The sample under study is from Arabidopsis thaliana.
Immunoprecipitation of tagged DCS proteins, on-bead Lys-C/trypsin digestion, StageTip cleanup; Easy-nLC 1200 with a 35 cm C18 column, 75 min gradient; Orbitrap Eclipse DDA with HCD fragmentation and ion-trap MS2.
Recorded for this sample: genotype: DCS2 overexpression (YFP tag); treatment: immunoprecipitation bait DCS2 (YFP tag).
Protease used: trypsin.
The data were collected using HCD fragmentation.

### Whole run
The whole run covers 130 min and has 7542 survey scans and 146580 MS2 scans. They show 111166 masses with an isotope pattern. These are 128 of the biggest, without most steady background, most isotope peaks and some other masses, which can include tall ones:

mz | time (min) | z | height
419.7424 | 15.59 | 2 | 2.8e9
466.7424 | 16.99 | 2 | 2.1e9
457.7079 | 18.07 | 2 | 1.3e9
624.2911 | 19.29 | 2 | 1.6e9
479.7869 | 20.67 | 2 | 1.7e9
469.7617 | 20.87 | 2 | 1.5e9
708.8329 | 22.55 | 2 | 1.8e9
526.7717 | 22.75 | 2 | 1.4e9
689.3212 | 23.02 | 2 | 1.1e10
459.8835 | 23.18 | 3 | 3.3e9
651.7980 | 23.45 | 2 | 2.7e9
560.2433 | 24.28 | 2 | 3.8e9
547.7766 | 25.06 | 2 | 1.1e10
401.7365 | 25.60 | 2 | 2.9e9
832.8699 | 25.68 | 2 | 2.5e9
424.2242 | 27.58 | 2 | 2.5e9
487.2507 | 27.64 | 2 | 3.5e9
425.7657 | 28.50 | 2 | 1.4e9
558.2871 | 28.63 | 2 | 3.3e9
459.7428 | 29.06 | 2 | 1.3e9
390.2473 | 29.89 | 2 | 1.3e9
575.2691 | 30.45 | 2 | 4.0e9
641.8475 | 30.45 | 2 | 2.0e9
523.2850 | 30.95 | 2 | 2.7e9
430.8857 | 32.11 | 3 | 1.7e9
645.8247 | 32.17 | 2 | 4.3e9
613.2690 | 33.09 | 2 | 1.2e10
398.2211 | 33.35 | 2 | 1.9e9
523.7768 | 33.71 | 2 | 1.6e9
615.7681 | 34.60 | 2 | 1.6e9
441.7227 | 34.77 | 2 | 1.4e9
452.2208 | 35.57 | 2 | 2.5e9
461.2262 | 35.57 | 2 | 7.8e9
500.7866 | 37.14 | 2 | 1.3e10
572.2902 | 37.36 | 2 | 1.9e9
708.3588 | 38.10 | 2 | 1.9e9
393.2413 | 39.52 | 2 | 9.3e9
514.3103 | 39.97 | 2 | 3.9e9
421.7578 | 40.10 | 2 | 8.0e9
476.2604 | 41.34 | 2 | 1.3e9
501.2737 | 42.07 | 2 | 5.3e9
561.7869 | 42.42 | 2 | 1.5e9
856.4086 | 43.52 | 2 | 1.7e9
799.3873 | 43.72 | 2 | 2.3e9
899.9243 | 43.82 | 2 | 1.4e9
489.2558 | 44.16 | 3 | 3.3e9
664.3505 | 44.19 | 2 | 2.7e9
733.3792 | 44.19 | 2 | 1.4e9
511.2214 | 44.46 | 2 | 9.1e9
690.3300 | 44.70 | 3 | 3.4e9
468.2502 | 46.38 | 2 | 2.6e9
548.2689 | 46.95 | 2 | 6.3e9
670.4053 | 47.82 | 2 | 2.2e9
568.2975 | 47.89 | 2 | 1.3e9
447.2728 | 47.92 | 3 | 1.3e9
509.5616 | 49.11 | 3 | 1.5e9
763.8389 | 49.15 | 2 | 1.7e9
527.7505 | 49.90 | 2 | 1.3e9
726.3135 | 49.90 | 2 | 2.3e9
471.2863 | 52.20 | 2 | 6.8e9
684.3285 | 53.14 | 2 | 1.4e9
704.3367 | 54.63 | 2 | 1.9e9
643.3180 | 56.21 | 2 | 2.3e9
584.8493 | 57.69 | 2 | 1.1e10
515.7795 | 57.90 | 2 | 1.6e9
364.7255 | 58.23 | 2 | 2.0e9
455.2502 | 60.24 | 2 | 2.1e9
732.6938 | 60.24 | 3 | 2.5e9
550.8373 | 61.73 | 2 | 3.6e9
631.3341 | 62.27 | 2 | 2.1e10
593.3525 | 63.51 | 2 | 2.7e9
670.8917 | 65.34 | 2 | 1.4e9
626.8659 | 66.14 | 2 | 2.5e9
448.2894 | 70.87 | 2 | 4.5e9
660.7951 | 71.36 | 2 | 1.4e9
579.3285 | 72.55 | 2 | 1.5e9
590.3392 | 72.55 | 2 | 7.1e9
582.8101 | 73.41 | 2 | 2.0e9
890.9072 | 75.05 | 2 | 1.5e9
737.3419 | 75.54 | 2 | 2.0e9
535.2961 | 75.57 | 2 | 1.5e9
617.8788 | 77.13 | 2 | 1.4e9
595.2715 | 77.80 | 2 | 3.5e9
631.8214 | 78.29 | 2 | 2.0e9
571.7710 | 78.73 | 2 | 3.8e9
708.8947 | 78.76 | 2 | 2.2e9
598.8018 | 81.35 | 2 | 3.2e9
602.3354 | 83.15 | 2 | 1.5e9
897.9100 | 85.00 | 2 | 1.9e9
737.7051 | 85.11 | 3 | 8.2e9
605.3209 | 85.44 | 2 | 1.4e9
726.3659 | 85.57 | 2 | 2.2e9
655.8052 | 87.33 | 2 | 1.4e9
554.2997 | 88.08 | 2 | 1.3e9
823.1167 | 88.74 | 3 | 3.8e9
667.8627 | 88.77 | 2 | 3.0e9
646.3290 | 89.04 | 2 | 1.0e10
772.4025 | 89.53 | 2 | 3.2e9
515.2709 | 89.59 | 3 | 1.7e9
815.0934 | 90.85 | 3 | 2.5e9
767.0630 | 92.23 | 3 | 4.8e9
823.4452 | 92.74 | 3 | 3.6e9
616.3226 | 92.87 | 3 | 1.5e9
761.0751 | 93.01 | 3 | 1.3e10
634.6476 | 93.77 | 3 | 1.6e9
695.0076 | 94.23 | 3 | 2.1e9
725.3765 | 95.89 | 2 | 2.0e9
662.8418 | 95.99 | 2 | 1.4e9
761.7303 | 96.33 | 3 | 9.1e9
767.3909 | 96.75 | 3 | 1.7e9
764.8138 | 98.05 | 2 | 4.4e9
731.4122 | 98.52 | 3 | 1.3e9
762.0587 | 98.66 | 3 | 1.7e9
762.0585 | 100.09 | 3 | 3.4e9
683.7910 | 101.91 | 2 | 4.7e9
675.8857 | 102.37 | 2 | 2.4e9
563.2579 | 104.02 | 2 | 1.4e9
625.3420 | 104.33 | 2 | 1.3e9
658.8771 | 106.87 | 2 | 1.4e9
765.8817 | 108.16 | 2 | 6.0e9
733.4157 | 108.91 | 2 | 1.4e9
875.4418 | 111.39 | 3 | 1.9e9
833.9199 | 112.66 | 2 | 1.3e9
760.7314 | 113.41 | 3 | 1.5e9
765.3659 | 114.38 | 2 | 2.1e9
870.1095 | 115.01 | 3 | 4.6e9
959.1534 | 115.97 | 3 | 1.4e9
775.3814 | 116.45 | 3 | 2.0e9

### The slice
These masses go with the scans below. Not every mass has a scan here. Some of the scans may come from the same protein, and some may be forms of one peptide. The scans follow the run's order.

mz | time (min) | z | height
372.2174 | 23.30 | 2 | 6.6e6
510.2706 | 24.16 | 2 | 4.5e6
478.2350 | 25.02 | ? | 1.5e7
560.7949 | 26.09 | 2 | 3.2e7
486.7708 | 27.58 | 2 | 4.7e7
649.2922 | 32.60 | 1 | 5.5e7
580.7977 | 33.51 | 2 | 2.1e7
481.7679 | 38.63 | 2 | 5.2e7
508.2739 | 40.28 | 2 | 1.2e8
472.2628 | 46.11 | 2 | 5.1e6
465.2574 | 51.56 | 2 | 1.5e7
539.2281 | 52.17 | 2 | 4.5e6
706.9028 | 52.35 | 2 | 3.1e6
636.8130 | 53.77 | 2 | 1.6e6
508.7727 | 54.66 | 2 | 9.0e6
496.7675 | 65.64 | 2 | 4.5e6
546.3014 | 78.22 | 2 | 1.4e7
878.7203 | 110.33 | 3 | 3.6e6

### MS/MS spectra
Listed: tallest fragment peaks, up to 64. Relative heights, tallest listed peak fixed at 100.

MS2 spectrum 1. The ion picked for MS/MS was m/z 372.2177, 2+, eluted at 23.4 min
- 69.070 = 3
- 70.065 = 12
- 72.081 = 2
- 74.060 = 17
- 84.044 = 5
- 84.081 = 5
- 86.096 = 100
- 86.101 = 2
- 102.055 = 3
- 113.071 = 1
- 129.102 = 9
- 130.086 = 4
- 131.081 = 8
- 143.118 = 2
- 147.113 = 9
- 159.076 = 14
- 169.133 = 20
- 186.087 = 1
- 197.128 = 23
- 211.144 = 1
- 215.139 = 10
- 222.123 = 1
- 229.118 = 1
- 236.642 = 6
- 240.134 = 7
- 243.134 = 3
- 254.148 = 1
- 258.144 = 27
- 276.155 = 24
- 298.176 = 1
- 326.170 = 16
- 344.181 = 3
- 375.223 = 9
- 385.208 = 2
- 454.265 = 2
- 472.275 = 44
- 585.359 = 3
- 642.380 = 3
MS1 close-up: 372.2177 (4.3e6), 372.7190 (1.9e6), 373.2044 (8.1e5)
ID: TGIPVEK
Assignment confidence: firm, 99%
Alternatives: none in contention
Protein: Chaperone protein ClpC1, chloroplastic (CLPC1, Q9FI56) (or a close relative)
Peak annotations: imm L/I at 86.096, y4 at 472.275, y2-H2O at 258.144, y2 at 276.155, internal PV at 197.128, internal PV-CO at 169.133, a1 at 74.060, internal PVE at 326.170, b2 at 159.076, imm P at 70.065, y3 at 375.223, y1-H2O at 129.102, y1 at 147.113, a2 at 131.081, y4²⁺ at 236.642, imm E-H2O at 84.044, imm K-NH3 at 84.081, y1-NH3 at 130.086, imm E at 102.055, y6 at 642.380, y5 at 585.359, y4-H2O at 454.265, imm V at 72.081, internal VE at 229.118, internal IP at 211.144, b3-H2O at 254.148

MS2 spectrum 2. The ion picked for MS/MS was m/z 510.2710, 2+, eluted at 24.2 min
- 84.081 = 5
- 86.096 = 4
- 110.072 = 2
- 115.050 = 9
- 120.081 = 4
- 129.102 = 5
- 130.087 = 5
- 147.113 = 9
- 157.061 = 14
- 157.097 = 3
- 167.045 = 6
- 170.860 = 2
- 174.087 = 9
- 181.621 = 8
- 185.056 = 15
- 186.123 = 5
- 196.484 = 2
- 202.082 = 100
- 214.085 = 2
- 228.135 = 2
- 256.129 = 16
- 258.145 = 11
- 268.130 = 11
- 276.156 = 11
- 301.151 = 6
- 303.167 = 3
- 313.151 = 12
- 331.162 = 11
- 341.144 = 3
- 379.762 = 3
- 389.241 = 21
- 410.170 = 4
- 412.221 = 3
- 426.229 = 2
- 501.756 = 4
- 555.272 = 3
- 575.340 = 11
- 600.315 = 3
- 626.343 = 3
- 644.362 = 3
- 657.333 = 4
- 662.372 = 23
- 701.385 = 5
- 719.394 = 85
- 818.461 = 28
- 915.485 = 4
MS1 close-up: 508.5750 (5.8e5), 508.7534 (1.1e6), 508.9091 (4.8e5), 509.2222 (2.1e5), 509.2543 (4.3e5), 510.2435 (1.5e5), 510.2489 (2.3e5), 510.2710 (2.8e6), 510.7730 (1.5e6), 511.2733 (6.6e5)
ID: SNVGSSVIEK
Assignment confidence: firm, 99%
Alternatives: none in contention
Protein: Chaperone protein ClpC1, chloroplastic (CLPC1, Q9FI56) (or a close relative)
Peak annotations: b2 at 202.082, y7 at 719.394, y8 at 818.461, y6 at 662.372, y3 at 389.241, b2-NH3 at 185.056, y2 at 276.156, internal VGSS at 331.162, y2-H2O at 258.145, y5 at 575.340, y1 at 147.113, a2 at 174.087, b3 at 301.151, y1-H2O at 129.102, y1-NH3 at 130.087, y7-H2O at 701.385, imm K-NH3 at 84.081, imm L/I at 86.096, parent-NH3²⁺ at 501.756, y9-NH3 at 915.485, b4-NH3 at 341.144, internal VG at 157.097, y6-H2O at 644.362

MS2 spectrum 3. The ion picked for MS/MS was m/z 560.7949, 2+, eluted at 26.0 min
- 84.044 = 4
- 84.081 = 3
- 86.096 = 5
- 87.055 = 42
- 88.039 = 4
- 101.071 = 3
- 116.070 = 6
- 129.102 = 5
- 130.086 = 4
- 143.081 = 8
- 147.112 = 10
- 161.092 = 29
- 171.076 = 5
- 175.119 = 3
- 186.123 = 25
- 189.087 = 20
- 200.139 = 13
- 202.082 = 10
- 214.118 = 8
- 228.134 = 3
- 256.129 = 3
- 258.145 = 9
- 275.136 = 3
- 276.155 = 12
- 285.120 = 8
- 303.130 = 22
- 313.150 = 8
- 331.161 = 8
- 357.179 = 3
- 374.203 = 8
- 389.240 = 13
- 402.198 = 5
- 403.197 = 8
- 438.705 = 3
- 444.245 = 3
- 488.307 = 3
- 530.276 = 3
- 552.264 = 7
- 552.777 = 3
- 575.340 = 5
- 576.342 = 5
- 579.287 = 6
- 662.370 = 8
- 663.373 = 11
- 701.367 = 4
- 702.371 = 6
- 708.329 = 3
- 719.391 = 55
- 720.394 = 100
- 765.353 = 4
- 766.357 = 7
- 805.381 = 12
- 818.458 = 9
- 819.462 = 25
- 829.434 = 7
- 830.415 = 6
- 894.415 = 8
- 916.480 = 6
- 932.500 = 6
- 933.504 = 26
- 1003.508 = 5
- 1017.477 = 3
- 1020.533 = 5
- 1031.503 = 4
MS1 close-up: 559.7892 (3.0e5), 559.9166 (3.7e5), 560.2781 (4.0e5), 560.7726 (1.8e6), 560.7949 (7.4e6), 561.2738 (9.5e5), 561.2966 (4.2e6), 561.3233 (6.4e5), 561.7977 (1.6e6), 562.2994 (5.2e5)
Compared with scan 2, the neutral mass is about 101.05 Da heavier. Shared peaks include that scan's y1, y2, y3, y5, y6, y7 and y8. Shifted by that mass: that scan's b2 to 303.130 (b3 here), b3 to 402.198 (b4 here).
ID: TSNVGSSVIEK
Assignment confidence: firm, 99%
Alternatives: none in contention
Protein: Chaperone protein ClpC1, chloroplastic (CLPC1, Q9FI56) (or a close relative)
Peak annotations: y7 at 719.391, imm N at 87.055, a2 at 161.092, b3 at 303.130, b2 at 189.087, y3 at 389.240, y2 at 276.155, y1 at 147.112, y2-H2O at 258.145, y8 at 818.458, internal VGSS at 331.161, y6 at 662.370, a4 at 374.203, b3-H2O at 285.120, y7-NH3 at 702.371, y9 at 932.500, b4 at 402.198, imm L/I at 86.096, y1-H2O at 129.102, b2-H2O at 171.076, y5 at 575.340, y1-NH3 at 130.086, imm E-H2O at 84.044, y4 at 488.307, imm K-NH3 at 84.081, a3 at 275.136

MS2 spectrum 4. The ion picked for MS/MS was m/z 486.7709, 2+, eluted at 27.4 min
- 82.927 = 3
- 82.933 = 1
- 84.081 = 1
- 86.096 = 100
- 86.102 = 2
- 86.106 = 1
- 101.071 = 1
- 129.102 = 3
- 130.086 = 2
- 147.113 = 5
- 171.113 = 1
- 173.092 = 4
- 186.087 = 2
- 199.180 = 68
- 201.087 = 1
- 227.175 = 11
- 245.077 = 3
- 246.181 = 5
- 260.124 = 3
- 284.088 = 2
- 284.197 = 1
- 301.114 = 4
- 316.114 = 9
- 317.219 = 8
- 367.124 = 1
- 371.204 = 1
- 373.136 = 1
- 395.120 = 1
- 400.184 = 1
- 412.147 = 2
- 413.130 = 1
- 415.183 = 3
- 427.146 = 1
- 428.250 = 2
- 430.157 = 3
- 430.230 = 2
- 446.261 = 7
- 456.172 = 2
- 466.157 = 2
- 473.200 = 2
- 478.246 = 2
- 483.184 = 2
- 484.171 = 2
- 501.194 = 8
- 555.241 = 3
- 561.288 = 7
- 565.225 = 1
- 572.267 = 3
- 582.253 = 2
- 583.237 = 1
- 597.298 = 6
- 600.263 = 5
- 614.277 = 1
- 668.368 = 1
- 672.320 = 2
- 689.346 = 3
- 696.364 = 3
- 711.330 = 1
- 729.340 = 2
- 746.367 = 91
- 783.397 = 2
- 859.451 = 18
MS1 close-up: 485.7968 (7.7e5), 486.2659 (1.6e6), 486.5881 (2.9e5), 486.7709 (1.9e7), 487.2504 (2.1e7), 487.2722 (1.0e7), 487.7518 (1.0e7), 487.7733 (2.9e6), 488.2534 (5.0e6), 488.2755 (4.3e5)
ID: IIGQDEAVK
Assignment confidence: firm, 99%
Alternatives: none in contention
Protein: Chaperone protein ClpC1, chloroplastic (CLPC1, Q9FI56)
Peak annotations: imm L/I at 86.096, y7 at 746.367, a2 at 199.180, y8 at 859.451, b2 at 227.175, internal DEA at 316.114, y3 at 317.219, y4 at 446.261, y5 at 561.288, y1 at 147.113, y2 at 246.181, internal EA-CO at 173.092, internal GQD at 301.114, y6 at 689.346, internal DEAV at 415.183, internal GQDE at 430.157, y1-H2O at 129.102, internal DE at 245.077, internal GQ at 186.087, y1-NH3 at 130.086, y7-NH3 at 729.340, y6-NH3 at 672.320, y8²⁺ at 430.230, y4-H2O at 428.250, imm K-NH3 at 84.081, internal IG at 171.113, internal QDE at 373.136, imm Q at 101.071, internal EA at 201.087, b3 at 284.197

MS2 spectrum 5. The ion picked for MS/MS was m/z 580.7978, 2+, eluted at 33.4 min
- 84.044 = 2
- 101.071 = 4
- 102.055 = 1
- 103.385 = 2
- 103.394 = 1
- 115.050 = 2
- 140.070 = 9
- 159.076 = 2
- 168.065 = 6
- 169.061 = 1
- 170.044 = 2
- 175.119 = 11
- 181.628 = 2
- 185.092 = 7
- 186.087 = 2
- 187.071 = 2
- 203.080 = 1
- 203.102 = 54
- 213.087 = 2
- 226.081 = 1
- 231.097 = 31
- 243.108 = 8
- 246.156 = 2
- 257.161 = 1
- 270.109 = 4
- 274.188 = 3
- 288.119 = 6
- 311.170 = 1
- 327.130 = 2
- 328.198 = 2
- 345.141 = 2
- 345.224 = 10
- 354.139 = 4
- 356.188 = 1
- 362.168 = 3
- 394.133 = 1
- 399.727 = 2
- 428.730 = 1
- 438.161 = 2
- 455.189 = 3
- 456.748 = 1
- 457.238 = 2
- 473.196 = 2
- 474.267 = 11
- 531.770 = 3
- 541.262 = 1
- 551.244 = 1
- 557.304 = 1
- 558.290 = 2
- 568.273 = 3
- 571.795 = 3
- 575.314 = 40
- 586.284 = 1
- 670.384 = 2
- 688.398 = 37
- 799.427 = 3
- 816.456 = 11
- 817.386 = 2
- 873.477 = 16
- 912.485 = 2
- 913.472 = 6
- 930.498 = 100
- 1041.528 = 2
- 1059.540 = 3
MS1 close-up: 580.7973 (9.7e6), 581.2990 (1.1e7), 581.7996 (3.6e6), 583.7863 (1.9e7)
ID: TEGGQLTEAVR
Assignment confidence: firm, 99%
Alternatives: none in contention
Protein: Chaperone protein ClpC1, chloroplastic (CLPC1, Q9FI56) (or a close relative)
Peak annotations: y9 at 930.498, a2 at 203.102, y5 at 575.314, y6 at 688.398, b2 at 231.097, y8 at 873.477, y4 at 474.267, y1 at 175.119, y7 at 816.456, y3 at 345.224, internal GGQ at 243.108, b3 at 288.119, y9-NH3 at 913.472, imm Q at 101.071, b3-H2O at 270.109, y2 at 274.188, y7-NH3 at 799.427, b6-H2O at 568.273, parent-H2O²⁺ at 571.795, y10 at 1059.540, b5-H2O at 455.189, internal EG-CO at 159.076, b5 at 473.196, y7-H2O²⁺ at 399.727, imm E-H2O at 84.044, internal GQ at 186.087, b4 at 345.141, internal EG at 187.071, y3-NH3 at 328.198, y10-H2O at 1041.528, b4-H2O at 327.130, b2-H2O at 213.087, internal GG at 115.050, y9-H2O at 912.485, y6-H2O at 670.384, y5-NH3 at 558.290, y4-NH3 at 457.238, y5-H2O at 557.304, y2-NH3 at 257.161, b6 at 586.284, internal EG-H2O at 169.061, y8-NH3²⁺ at 428.730, y9-H2O²⁺ at 456.748, imm E at 102.055

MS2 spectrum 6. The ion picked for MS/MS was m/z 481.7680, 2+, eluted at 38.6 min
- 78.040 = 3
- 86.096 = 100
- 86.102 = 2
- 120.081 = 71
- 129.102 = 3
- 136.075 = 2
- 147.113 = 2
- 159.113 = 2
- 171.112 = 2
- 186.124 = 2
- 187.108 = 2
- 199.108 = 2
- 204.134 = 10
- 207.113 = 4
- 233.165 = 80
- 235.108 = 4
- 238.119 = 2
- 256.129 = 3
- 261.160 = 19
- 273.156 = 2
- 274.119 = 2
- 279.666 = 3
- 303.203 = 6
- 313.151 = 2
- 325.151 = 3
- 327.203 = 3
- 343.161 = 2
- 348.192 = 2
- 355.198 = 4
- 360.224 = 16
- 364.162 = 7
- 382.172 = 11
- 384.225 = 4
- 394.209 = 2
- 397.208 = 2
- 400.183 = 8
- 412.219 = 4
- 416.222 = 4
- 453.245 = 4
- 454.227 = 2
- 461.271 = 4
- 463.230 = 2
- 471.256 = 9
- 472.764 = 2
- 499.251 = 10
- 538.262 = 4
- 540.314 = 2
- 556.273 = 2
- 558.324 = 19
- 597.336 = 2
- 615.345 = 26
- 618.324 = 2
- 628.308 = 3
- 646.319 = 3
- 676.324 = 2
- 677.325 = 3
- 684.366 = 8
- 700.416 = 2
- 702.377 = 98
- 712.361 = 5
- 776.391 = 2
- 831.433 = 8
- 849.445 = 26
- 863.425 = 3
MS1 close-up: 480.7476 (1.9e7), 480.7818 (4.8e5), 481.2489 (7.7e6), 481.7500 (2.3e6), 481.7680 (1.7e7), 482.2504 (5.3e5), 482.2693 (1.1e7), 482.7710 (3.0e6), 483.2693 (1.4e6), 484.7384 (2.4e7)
ID: IFSGPTGVGK
Assignment confidence: firm, 99%
Alternatives: none in contention
Protein: Chaperone protein ClpC1, chloroplastic (CLPC1, Q9FI56) (or a close relative)
Peak annotations: imm L/I at 86.096, y8 at 702.377, a2 at 233.165, imm F at 120.081, y9 at 849.445, y7 at 615.345, b2 at 261.160, y6 at 558.324, y4 at 360.224, y2 at 204.134, y8-H2O at 684.366, y9-H2O at 831.433, y3 at 303.203, internal PTGVG at 412.219, y9-H2O²⁺ at 416.222, y5 at 461.271, internal FS at 235.108, internal FS-CO at 207.113, internal PTGV at 355.198, y1-H2O at 129.102, internal GPT at 256.129, y6²⁺ at 279.666, y2-H2O at 186.124, internal PT at 199.108, y6-H2O at 540.314, y7-H2O at 597.336, y1 at 147.113, internal GPT-H2O at 238.119, internal SGPT at 343.161, y2-NH3 at 187.108, b3 at 348.192, internal GPTG at 313.151, internal PT-CO at 171.112, parent-H2O²⁺ at 472.764

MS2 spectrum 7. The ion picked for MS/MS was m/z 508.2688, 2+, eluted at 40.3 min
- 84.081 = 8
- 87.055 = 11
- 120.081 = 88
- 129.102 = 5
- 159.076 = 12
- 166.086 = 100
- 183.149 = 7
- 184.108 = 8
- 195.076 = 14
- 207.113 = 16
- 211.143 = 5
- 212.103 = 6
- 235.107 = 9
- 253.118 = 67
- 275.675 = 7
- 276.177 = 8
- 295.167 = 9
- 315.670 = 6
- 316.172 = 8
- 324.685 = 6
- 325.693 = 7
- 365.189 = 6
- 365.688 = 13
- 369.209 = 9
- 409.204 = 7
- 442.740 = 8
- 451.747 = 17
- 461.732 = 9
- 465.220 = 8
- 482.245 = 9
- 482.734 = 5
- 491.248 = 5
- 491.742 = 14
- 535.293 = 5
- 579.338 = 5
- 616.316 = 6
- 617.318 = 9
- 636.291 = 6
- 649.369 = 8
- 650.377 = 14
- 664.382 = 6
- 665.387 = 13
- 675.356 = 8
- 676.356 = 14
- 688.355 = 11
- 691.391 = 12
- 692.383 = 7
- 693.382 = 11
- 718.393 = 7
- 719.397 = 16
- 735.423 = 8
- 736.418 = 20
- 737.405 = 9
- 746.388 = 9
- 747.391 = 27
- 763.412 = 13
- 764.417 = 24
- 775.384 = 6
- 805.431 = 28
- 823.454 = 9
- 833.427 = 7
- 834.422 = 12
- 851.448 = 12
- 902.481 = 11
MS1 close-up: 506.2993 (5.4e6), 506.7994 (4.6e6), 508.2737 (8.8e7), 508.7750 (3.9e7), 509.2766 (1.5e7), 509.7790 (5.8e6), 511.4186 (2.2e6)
ID: NPNRPIASF
Assignment confidence: firm, 99%
Alternatives: none in contention
Protein: Chaperone protein ClpC1, chloroplastic (CLPC1, Q9FI56) (or a close relative)
Peak annotations: y1 at 166.086, imm F at 120.081, y2 at 253.118, b2-NH3 at 195.076, b7 at 763.412, internal AS at 159.076, a1 at 87.055, b4 at 482.245, y2-H2O at 235.107, b7-NH3 at 746.388, b4-NH3 at 465.220, a2 at 184.108, b6-NH3 at 675.356, a7 at 735.423, b8-NH3 at 833.427, internal PI-CO at 183.149, b6 at 692.383, b2 at 212.103, internal PI at 211.143

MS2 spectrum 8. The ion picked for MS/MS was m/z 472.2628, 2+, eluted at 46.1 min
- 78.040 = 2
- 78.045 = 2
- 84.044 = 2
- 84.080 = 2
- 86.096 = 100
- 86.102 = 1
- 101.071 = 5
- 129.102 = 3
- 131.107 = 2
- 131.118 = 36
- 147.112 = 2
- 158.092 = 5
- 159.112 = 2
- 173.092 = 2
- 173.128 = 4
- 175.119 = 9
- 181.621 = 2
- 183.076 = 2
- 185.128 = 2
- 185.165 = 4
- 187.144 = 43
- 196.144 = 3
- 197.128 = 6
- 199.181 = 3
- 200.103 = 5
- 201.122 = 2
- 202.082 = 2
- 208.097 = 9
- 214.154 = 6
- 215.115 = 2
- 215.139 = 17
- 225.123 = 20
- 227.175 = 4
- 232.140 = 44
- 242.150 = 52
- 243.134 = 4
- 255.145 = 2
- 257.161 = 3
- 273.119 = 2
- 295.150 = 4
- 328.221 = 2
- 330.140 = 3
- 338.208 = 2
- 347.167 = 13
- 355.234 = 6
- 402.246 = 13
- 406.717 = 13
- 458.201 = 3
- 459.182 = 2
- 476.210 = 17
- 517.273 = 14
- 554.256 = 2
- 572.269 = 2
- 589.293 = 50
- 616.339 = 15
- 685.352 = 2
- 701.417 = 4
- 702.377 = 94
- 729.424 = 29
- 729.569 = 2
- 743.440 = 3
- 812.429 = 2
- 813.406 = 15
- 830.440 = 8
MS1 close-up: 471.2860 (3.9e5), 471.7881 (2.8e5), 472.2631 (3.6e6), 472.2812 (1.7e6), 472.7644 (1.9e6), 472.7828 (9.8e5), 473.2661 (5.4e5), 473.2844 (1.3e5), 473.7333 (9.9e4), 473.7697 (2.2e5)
ID: LQILEDGR
Assignment confidence: firm, 99%
Alternatives: none in contention
Protein: Chaperone protein ClpC1, chloroplastic (CLPC1, Q9FI56) (or a close relative)
Peak annotations: imm L/I at 86.096, y6 at 702.377, b2 at 242.150, y5 at 589.293, y2 at 232.140, b2-NH3 at 225.123, internal LE-CO at 215.139, y4 at 476.210, y7-NH3 at 813.406, y3 at 347.167, y7-H2O²⁺ at 406.717, y1 at 175.119, y7 at 830.440, b3 at 355.234, a2 at 214.154, imm Q at 101.071, y1-NH3 at 158.092, internal IL at 227.175, y5²⁺ at 295.150, internal LE at 243.134, internal IL-CO at 199.181, y3-NH3 at 330.140, y4-H2O at 458.201, y5-NH3 at 572.269, y2-NH3 at 215.115, y4-NH3 at 459.182, y6-NH3 at 685.352, b3-NH3 at 338.208, imm E-H2O at 84.044, y7-H2O at 812.429

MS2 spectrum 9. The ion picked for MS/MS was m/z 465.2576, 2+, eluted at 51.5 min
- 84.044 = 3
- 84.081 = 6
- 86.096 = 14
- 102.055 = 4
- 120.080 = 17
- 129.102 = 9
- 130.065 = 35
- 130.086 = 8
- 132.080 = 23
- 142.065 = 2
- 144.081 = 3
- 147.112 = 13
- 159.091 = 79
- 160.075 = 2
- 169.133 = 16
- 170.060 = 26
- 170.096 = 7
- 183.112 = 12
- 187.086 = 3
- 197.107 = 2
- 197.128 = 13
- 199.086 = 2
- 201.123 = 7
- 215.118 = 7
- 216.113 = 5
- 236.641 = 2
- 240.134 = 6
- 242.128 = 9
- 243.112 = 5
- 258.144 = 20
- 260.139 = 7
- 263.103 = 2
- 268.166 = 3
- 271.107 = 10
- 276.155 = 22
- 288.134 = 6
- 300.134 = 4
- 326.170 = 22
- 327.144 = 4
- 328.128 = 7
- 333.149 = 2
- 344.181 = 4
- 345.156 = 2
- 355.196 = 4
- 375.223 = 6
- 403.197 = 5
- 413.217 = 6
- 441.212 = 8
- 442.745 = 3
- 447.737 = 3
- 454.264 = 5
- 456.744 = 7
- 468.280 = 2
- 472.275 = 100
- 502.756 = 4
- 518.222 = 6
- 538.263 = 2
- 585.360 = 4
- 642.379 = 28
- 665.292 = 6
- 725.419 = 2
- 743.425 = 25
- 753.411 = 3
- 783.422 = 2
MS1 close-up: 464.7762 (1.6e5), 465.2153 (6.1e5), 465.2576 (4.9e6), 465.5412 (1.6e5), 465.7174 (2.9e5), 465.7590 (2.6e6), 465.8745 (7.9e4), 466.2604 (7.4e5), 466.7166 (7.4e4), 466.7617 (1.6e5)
Relative to scan 1, this peptide measures about 186.08 Da heavier. The peaks in common include that scan's y1, y2, y3, y4, y4²⁺, y5 and y6. Shifted by that mass: that scan's b2 to 345.156 (b3 here).
ID: WTGIPVEK
Assignment confidence: firm, 99%
Alternatives: none in contention
Protein: Chaperone protein ClpC1, chloroplastic (CLPC1, Q9FI56) (or a close relative)
Peak annotations: y4 at 472.275, imm W at 159.091, y6 at 642.379, y7 at 743.425, y2 at 276.155, internal PVE at 326.170, y2-H2O at 258.144, internal PV-CO at 169.133, imm L/I at 86.096, y1 at 147.112, internal PV at 197.128, y1-H2O at 129.102, y1-NH3 at 130.086, a2 at 260.139, parent-NH3²⁺ at 456.744, y3 at 375.223, imm K-NH3 at 84.081, b2 at 288.134, y4-H2O at 454.264, y5 at 585.360, b3-H2O at 327.144, imm E at 102.055, internal GIP at 268.166, imm E-H2O at 84.044, y7-H2O at 725.419, y4²⁺ at 236.641, b3 at 345.156

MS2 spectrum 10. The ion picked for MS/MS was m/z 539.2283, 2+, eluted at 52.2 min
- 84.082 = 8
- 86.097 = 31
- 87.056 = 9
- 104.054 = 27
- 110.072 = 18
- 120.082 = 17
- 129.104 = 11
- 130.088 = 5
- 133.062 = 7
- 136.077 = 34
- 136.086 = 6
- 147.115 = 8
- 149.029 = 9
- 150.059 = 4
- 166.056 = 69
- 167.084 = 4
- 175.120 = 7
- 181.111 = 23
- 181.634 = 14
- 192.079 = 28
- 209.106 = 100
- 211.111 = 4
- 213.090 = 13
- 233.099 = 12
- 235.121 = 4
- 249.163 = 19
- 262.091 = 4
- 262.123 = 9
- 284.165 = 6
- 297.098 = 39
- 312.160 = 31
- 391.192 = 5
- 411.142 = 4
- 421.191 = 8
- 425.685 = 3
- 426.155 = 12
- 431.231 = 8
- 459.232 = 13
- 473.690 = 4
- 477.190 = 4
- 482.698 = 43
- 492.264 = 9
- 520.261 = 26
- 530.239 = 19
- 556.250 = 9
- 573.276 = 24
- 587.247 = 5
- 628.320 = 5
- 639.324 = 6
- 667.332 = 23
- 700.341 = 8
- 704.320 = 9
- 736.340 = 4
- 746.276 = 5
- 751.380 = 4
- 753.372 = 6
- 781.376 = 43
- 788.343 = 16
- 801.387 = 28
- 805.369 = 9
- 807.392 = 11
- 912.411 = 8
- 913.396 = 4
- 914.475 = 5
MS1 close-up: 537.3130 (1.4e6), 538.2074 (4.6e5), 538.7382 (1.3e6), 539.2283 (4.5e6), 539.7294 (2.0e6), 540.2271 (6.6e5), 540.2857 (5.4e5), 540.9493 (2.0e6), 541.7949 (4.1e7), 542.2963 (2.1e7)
ID: AHPDVFNMM(+15.99)
Assignment confidence: firm, 99%
Alternatives: none in contention
Protein: Chaperone protein ClpC1, chloroplastic (CLPC1, Q9FI56) (or a close relative)
Peak annotations: b2 at 209.106, y1 at 166.056, b7 at 781.376, y2 at 297.098, internal PDV at 312.160, imm M at 104.054, b5 at 520.261, internal PDVFN at 573.276, a2 at 181.111, b6 at 667.332, imm H at 110.072, imm F at 120.082, internal PDVF at 459.232, internal PD at 213.090, y2-CH4SO at 233.099, a5 at 492.264, internal PDVFNM at 704.320, internal FN at 262.123, imm N at 87.056, y7-CH4SO at 805.369, b4 at 421.191, b8 at 912.411, b7²⁺ at 391.192, internal HP at 235.121, y3 at 411.142

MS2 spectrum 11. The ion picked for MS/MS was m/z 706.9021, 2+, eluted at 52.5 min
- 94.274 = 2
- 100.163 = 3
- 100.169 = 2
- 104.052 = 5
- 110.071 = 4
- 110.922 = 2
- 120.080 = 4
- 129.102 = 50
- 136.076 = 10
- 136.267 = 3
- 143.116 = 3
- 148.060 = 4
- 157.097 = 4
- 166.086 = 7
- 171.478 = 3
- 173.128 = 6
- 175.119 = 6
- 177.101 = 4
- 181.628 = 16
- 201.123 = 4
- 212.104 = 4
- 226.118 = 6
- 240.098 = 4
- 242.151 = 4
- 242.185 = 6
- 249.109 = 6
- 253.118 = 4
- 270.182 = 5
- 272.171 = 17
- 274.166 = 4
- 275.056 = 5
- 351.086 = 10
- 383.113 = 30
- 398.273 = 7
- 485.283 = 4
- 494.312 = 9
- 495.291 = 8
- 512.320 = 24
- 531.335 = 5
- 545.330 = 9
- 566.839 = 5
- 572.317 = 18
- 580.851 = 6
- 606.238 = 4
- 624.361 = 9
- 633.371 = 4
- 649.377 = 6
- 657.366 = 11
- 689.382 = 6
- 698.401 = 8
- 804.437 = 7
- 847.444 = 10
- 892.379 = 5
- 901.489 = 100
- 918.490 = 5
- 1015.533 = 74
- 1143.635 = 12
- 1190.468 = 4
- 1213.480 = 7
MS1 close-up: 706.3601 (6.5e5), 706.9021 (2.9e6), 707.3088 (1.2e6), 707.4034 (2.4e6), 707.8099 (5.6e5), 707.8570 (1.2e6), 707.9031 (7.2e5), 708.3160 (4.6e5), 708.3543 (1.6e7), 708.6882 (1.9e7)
ID: VGLKNPNRPIASF
Assignment confidence: firm, 99%
Alternatives: none in contention
Protein: Chaperone protein ClpC1, chloroplastic (CLPC1, Q9FI56) (or a close relative)
Peak annotations: y8 at 901.489, y9 at 1015.533, a2 at 129.102, b5 at 512.320, y10²⁺ at 572.317, y10 at 1143.635, y12²⁺ at 657.366, b5-H2O at 494.312, b12²⁺ at 624.361, b10²⁺ at 545.330, b5-NH3 at 495.291, b4 at 398.273, y7 at 804.437, y1 at 166.086, b11²⁺ at 580.851, internal PNRPIA at 649.377, a3 at 242.185, b3 at 270.182, imm F at 120.080, y2 at 253.118, b2 at 157.097, internal NP at 212.104

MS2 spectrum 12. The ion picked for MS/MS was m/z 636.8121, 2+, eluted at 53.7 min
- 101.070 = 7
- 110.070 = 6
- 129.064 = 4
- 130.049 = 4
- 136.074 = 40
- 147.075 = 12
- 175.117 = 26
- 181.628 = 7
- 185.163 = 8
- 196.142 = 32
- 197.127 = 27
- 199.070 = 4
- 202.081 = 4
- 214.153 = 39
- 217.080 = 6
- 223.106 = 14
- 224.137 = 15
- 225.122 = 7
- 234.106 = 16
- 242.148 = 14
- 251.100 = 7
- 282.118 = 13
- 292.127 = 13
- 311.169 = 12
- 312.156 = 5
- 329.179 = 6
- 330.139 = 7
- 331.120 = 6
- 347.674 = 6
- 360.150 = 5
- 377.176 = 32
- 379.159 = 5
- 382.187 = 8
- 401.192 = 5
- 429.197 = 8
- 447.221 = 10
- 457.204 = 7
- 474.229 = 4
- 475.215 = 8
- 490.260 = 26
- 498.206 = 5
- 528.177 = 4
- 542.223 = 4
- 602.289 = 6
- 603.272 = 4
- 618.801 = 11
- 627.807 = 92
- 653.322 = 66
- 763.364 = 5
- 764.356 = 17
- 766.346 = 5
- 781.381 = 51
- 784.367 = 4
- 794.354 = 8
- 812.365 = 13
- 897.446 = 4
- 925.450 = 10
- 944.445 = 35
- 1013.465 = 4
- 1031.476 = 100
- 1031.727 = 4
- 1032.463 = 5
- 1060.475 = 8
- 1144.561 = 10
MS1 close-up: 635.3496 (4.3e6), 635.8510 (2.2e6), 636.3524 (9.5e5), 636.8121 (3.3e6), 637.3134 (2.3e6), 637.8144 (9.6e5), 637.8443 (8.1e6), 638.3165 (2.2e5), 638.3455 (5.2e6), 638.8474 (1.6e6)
ID: QLSYQYISDR
Assignment confidence: firm, 99%
Alternatives: none in contention
Protein: Chaperone protein ClpC1, chloroplastic (CLPC1, Q9FI56)
Peak annotations: y8 at 1031.476, parent-H2O²⁺ at 627.807, y5 at 653.322, y6 at 781.381, imm Y at 136.074, a2 at 214.153, y7 at 944.445, y3 at 377.176, y4 at 490.260, y1 at 175.117, y6-NH3 at 764.356, b2-H2O at 224.137, internal SY-CO at 223.106, b2 at 242.148, internal YQ at 292.127, b3-H2O at 311.169, y9 at 1144.561, y6-H2O²⁺ at 382.187, b4-NH3 at 475.215, internal SY at 251.100, b2-NH3 at 225.122, a1 at 101.070, b5-H2O at 602.289, b3 at 329.179, b6-NH3 at 766.346, internal SYQ at 379.159, y3-NH3 at 360.150, b3-NH3 at 312.156, y6-H2O at 763.364, internal SYQY at 542.223, y8-H2O at 1013.465, b5-NH3 at 603.272, b4-H2O at 474.229

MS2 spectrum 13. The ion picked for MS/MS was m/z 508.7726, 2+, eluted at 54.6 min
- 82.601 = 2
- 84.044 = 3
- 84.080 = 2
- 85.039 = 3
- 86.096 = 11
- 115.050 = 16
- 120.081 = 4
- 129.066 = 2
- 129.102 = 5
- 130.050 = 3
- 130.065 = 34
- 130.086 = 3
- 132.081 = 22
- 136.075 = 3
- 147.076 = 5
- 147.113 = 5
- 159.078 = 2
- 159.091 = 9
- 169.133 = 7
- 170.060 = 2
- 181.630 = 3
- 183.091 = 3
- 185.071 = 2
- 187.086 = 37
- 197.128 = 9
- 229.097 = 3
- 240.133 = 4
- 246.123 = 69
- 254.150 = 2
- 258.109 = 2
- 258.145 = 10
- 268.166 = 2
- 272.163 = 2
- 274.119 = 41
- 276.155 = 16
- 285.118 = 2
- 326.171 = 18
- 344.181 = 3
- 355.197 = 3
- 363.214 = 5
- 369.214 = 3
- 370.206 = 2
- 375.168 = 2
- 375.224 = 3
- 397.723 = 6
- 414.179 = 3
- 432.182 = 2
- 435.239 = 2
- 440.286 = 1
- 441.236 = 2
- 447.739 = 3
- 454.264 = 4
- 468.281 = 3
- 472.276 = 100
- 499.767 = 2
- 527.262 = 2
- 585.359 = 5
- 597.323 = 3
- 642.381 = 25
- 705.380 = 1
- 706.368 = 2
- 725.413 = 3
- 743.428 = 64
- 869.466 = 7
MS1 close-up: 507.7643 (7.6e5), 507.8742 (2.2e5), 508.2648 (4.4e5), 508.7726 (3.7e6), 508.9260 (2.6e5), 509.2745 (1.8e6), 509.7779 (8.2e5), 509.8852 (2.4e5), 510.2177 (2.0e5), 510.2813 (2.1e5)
Relative to scan 9, the neutral mass is about 87.03 Da heavier. Recurring here: that scan's y1, y2, y3, y4, y5, y6 and y7. Moved by the same mass: scan 9's b2 to 375.168 (b3 here), b3 to 432.182 (b4 here).
ID: SWTGIPVEK
Assignment confidence: firm, 99%
Alternatives: none in contention
Protein: Chaperone protein ClpC1, chloroplastic (CLPC1, Q9FI56)
Peak annotations: y4 at 472.276, a2 at 246.123, y7 at 743.428, b2 at 274.119, y6 at 642.381, internal PVE at 326.171, y2 at 276.155, imm L/I at 86.096, y2-H2O at 258.145, internal PV at 197.128, imm W at 159.091, internal PV-CO at 169.133, y1 at 147.113, y5 at 585.359, y1-H2O at 129.102, y7-H2O²⁺ at 363.214, y4-H2O at 454.264, y3 at 375.224, imm E-H2O at 84.044, y7-H2O at 725.413, b4-H2O at 414.179, internal TGIP at 369.214, y1-NH3 at 130.086, internal TGI at 272.163, imm K-NH3 at 84.080, internal TGI-H2O at 254.150, b3 at 375.168, b5-H2O at 527.262, b4 at 432.182, internal TG at 159.078, parent-H2O²⁺ at 499.767, internal GIP at 268.166

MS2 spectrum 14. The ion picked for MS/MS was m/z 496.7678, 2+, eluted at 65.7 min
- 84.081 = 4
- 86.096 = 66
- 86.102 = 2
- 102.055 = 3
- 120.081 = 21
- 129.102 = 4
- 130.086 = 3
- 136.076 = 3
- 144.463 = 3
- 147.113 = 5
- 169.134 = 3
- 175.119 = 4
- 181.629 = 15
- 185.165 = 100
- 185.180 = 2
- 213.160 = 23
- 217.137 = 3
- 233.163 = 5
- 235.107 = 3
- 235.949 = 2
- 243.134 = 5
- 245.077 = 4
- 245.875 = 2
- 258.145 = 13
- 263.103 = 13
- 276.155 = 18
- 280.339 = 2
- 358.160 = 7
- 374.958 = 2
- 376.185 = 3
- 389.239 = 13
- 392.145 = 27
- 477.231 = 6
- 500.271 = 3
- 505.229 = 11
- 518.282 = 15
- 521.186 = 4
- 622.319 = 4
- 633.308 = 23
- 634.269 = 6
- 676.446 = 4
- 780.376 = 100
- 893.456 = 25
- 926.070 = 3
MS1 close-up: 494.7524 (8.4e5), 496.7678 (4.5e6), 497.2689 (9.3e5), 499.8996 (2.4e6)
ID: VLFDEIEK
Assignment confidence: firm, 99%
Alternatives: none in contention
Protein: Chaperone protein ClpC1, chloroplastic (CLPC1, Q9FI56) (or a close relative)
Peak annotations: y6 at 780.376, a2 at 185.165, imm L/I at 86.096, internal FDE at 392.145, y7 at 893.456, b2 at 213.160, y5 at 633.308, imm F at 120.081, y2 at 276.155, y4 at 518.282, internal FD at 263.103, y2-H2O at 258.145, y3 at 389.239, internal LFDE at 505.229, internal DEI at 358.160, y1 at 147.113, internal EI at 243.134, imm K-NH3 at 84.081, internal DE at 245.077, y1-H2O at 129.102, imm E at 102.055, y4-H2O at 500.271, y1-NH3 at 130.086, internal FD-CO at 235.107, internal LFD at 376.185

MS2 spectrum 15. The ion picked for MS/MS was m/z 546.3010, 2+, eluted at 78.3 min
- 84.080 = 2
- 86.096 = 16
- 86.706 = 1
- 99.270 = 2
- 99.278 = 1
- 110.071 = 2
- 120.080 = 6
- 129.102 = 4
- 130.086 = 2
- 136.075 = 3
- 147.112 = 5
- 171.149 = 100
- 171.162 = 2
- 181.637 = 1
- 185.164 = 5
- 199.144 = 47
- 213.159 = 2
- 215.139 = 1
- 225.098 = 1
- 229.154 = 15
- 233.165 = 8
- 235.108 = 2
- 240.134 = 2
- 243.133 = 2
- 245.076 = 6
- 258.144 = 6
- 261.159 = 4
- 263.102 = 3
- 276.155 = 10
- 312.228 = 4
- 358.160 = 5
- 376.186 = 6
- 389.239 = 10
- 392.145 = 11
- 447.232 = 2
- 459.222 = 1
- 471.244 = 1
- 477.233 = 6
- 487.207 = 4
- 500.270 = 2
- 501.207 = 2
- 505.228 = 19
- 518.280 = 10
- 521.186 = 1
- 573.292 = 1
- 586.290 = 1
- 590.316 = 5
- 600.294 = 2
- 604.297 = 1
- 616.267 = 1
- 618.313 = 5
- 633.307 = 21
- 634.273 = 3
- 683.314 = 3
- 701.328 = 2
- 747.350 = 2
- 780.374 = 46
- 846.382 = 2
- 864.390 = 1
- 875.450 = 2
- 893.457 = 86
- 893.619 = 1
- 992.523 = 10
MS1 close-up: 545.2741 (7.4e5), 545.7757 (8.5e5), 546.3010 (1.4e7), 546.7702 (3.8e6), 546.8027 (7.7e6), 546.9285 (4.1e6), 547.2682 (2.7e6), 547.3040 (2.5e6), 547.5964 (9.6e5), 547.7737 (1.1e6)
Against scan 14, the neutral mass is about 99.07 Da heavier. Recurring here: that scan's y1, y2, y3, y4, y5, y6 and y7. Moved by the same mass: that scan's b2 to 312.228 (b3 here).
ID: VVLFDEIEK
Assignment confidence: firm, 99%
Alternatives: none in contention
Protein: Chaperone protein ClpC1, chloroplastic (CLPC1, Q9FI56) (or a close relative)
Peak annotations: a2 at 171.149, y7 at 893.457, b2 at 199.144, y6 at 780.374, y5 at 633.307, internal LFDE at 505.228, imm L/I at 86.096, internal FDE at 392.145, y8 at 992.523, y2 at 276.155, y4 at 518.280, y3 at 389.239, internal LF-CO at 233.165, internal DE at 245.076, imm F at 120.080, y2-H2O at 258.144, internal LFD at 376.186, internal DEI at 358.160, internal VL-CO at 185.164, y1 at 147.112, internal LF at 261.159, y1-H2O at 129.102, b3 at 312.228, internal FD at 263.102, y4-H2O at 500.270, internal VL at 213.159, internal EI at 243.133, internal FD-CO at 235.108, imm K-NH3 at 84.080, y7²⁺ at 447.232, y7-H2O at 875.450, y1-NH3 at 130.086, internal EI-CO at 215.139

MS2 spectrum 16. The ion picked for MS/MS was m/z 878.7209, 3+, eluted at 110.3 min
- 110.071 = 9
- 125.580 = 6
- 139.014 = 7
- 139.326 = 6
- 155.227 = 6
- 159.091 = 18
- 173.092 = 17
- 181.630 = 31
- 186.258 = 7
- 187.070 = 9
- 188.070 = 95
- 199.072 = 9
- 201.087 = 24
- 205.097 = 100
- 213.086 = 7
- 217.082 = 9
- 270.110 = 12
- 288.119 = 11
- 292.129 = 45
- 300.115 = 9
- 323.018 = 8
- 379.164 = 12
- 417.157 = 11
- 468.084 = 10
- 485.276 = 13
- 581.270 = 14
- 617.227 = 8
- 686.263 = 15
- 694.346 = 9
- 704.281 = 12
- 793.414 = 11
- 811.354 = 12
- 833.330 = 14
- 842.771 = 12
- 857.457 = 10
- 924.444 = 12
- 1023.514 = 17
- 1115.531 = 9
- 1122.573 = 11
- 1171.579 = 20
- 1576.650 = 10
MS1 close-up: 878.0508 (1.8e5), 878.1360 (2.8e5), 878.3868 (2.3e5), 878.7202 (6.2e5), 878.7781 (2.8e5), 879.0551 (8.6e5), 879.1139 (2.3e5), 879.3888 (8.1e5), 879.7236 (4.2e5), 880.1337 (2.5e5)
ID: AESETGEEGPM(+15.99)VTESDIQHIVSSW
Assignment confidence: good, 90%
Alternatives: none in contention
Protein: Chaperone protein ClpC1, chloroplastic (CLPC1, Q9FI56)
Peak annotations: y1 at 205.097, y2 at 292.129, b2 at 201.087, y10 at 1171.579, imm W at 159.091, a2 at 173.092, b7-H2O at 686.263, b8 at 833.330, y3 at 379.164, b3-H2O at 270.110, b7 at 704.281, b4 at 417.157, b3 at 288.119, internal ES-H2O at 199.072, imm H at 110.071, internal ES at 217.082, internal GE at 187.070

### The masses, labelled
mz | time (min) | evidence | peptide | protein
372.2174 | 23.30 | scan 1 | TGIPVEK | CLPC1 (or a close relative)
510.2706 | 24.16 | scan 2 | SNVGSSVIEK | CLPC1 (or a close relative)
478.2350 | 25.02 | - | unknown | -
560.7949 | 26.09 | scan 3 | TSNVGSSVIEK | CLPC1 (or a close relative)
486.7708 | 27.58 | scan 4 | IIGQDEAVK | CLPC1
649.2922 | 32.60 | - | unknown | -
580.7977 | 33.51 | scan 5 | TEGGQLTEAVR | CLPC1 (or a close relative)
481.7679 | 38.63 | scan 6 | IFSGPTGVGK | CLPC1 (or a close relative)
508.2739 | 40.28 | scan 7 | NPNRPIASF | CLPC1 (or a close relative)
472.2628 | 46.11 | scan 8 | LQILEDGR | CLPC1 (or a close relative)
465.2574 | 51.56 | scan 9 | WTGIPVEK | CLPC1 (or a close relative)
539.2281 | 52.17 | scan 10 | AHPDVFNMM(+15.99) | CLPC1 (or a close relative)
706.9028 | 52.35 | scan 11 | VGLKNPNRPIASF | CLPC1 (or a close relative)
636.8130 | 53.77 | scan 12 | QLSYQYISDR | CLPC1
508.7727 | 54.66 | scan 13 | SWTGIPVEK | CLPC1
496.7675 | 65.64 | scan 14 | VLFDEIEK | CLPC1 (or a close relative)
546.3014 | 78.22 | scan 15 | VVLFDEIEK | CLPC1 (or a close relative)
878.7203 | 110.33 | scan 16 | AESETGEEGPM(+15.99)VTESDIQHIVSSW | CLPC1

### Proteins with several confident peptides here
- Scans 1, 2, 3, 4, 5, 6, 7, 8, 9, 10, 11, 12, 13, 14, 15 and 16: 16 peptides of Chaperone protein ClpC1, chloroplastic (CLPC1, Q9FI56). These scans cover residues 470-479, 560-590, 610-618, 629-651, 697-707, 713-738 and 757-767 of its 929 residues. 12 of the peptides could also come from a close relative.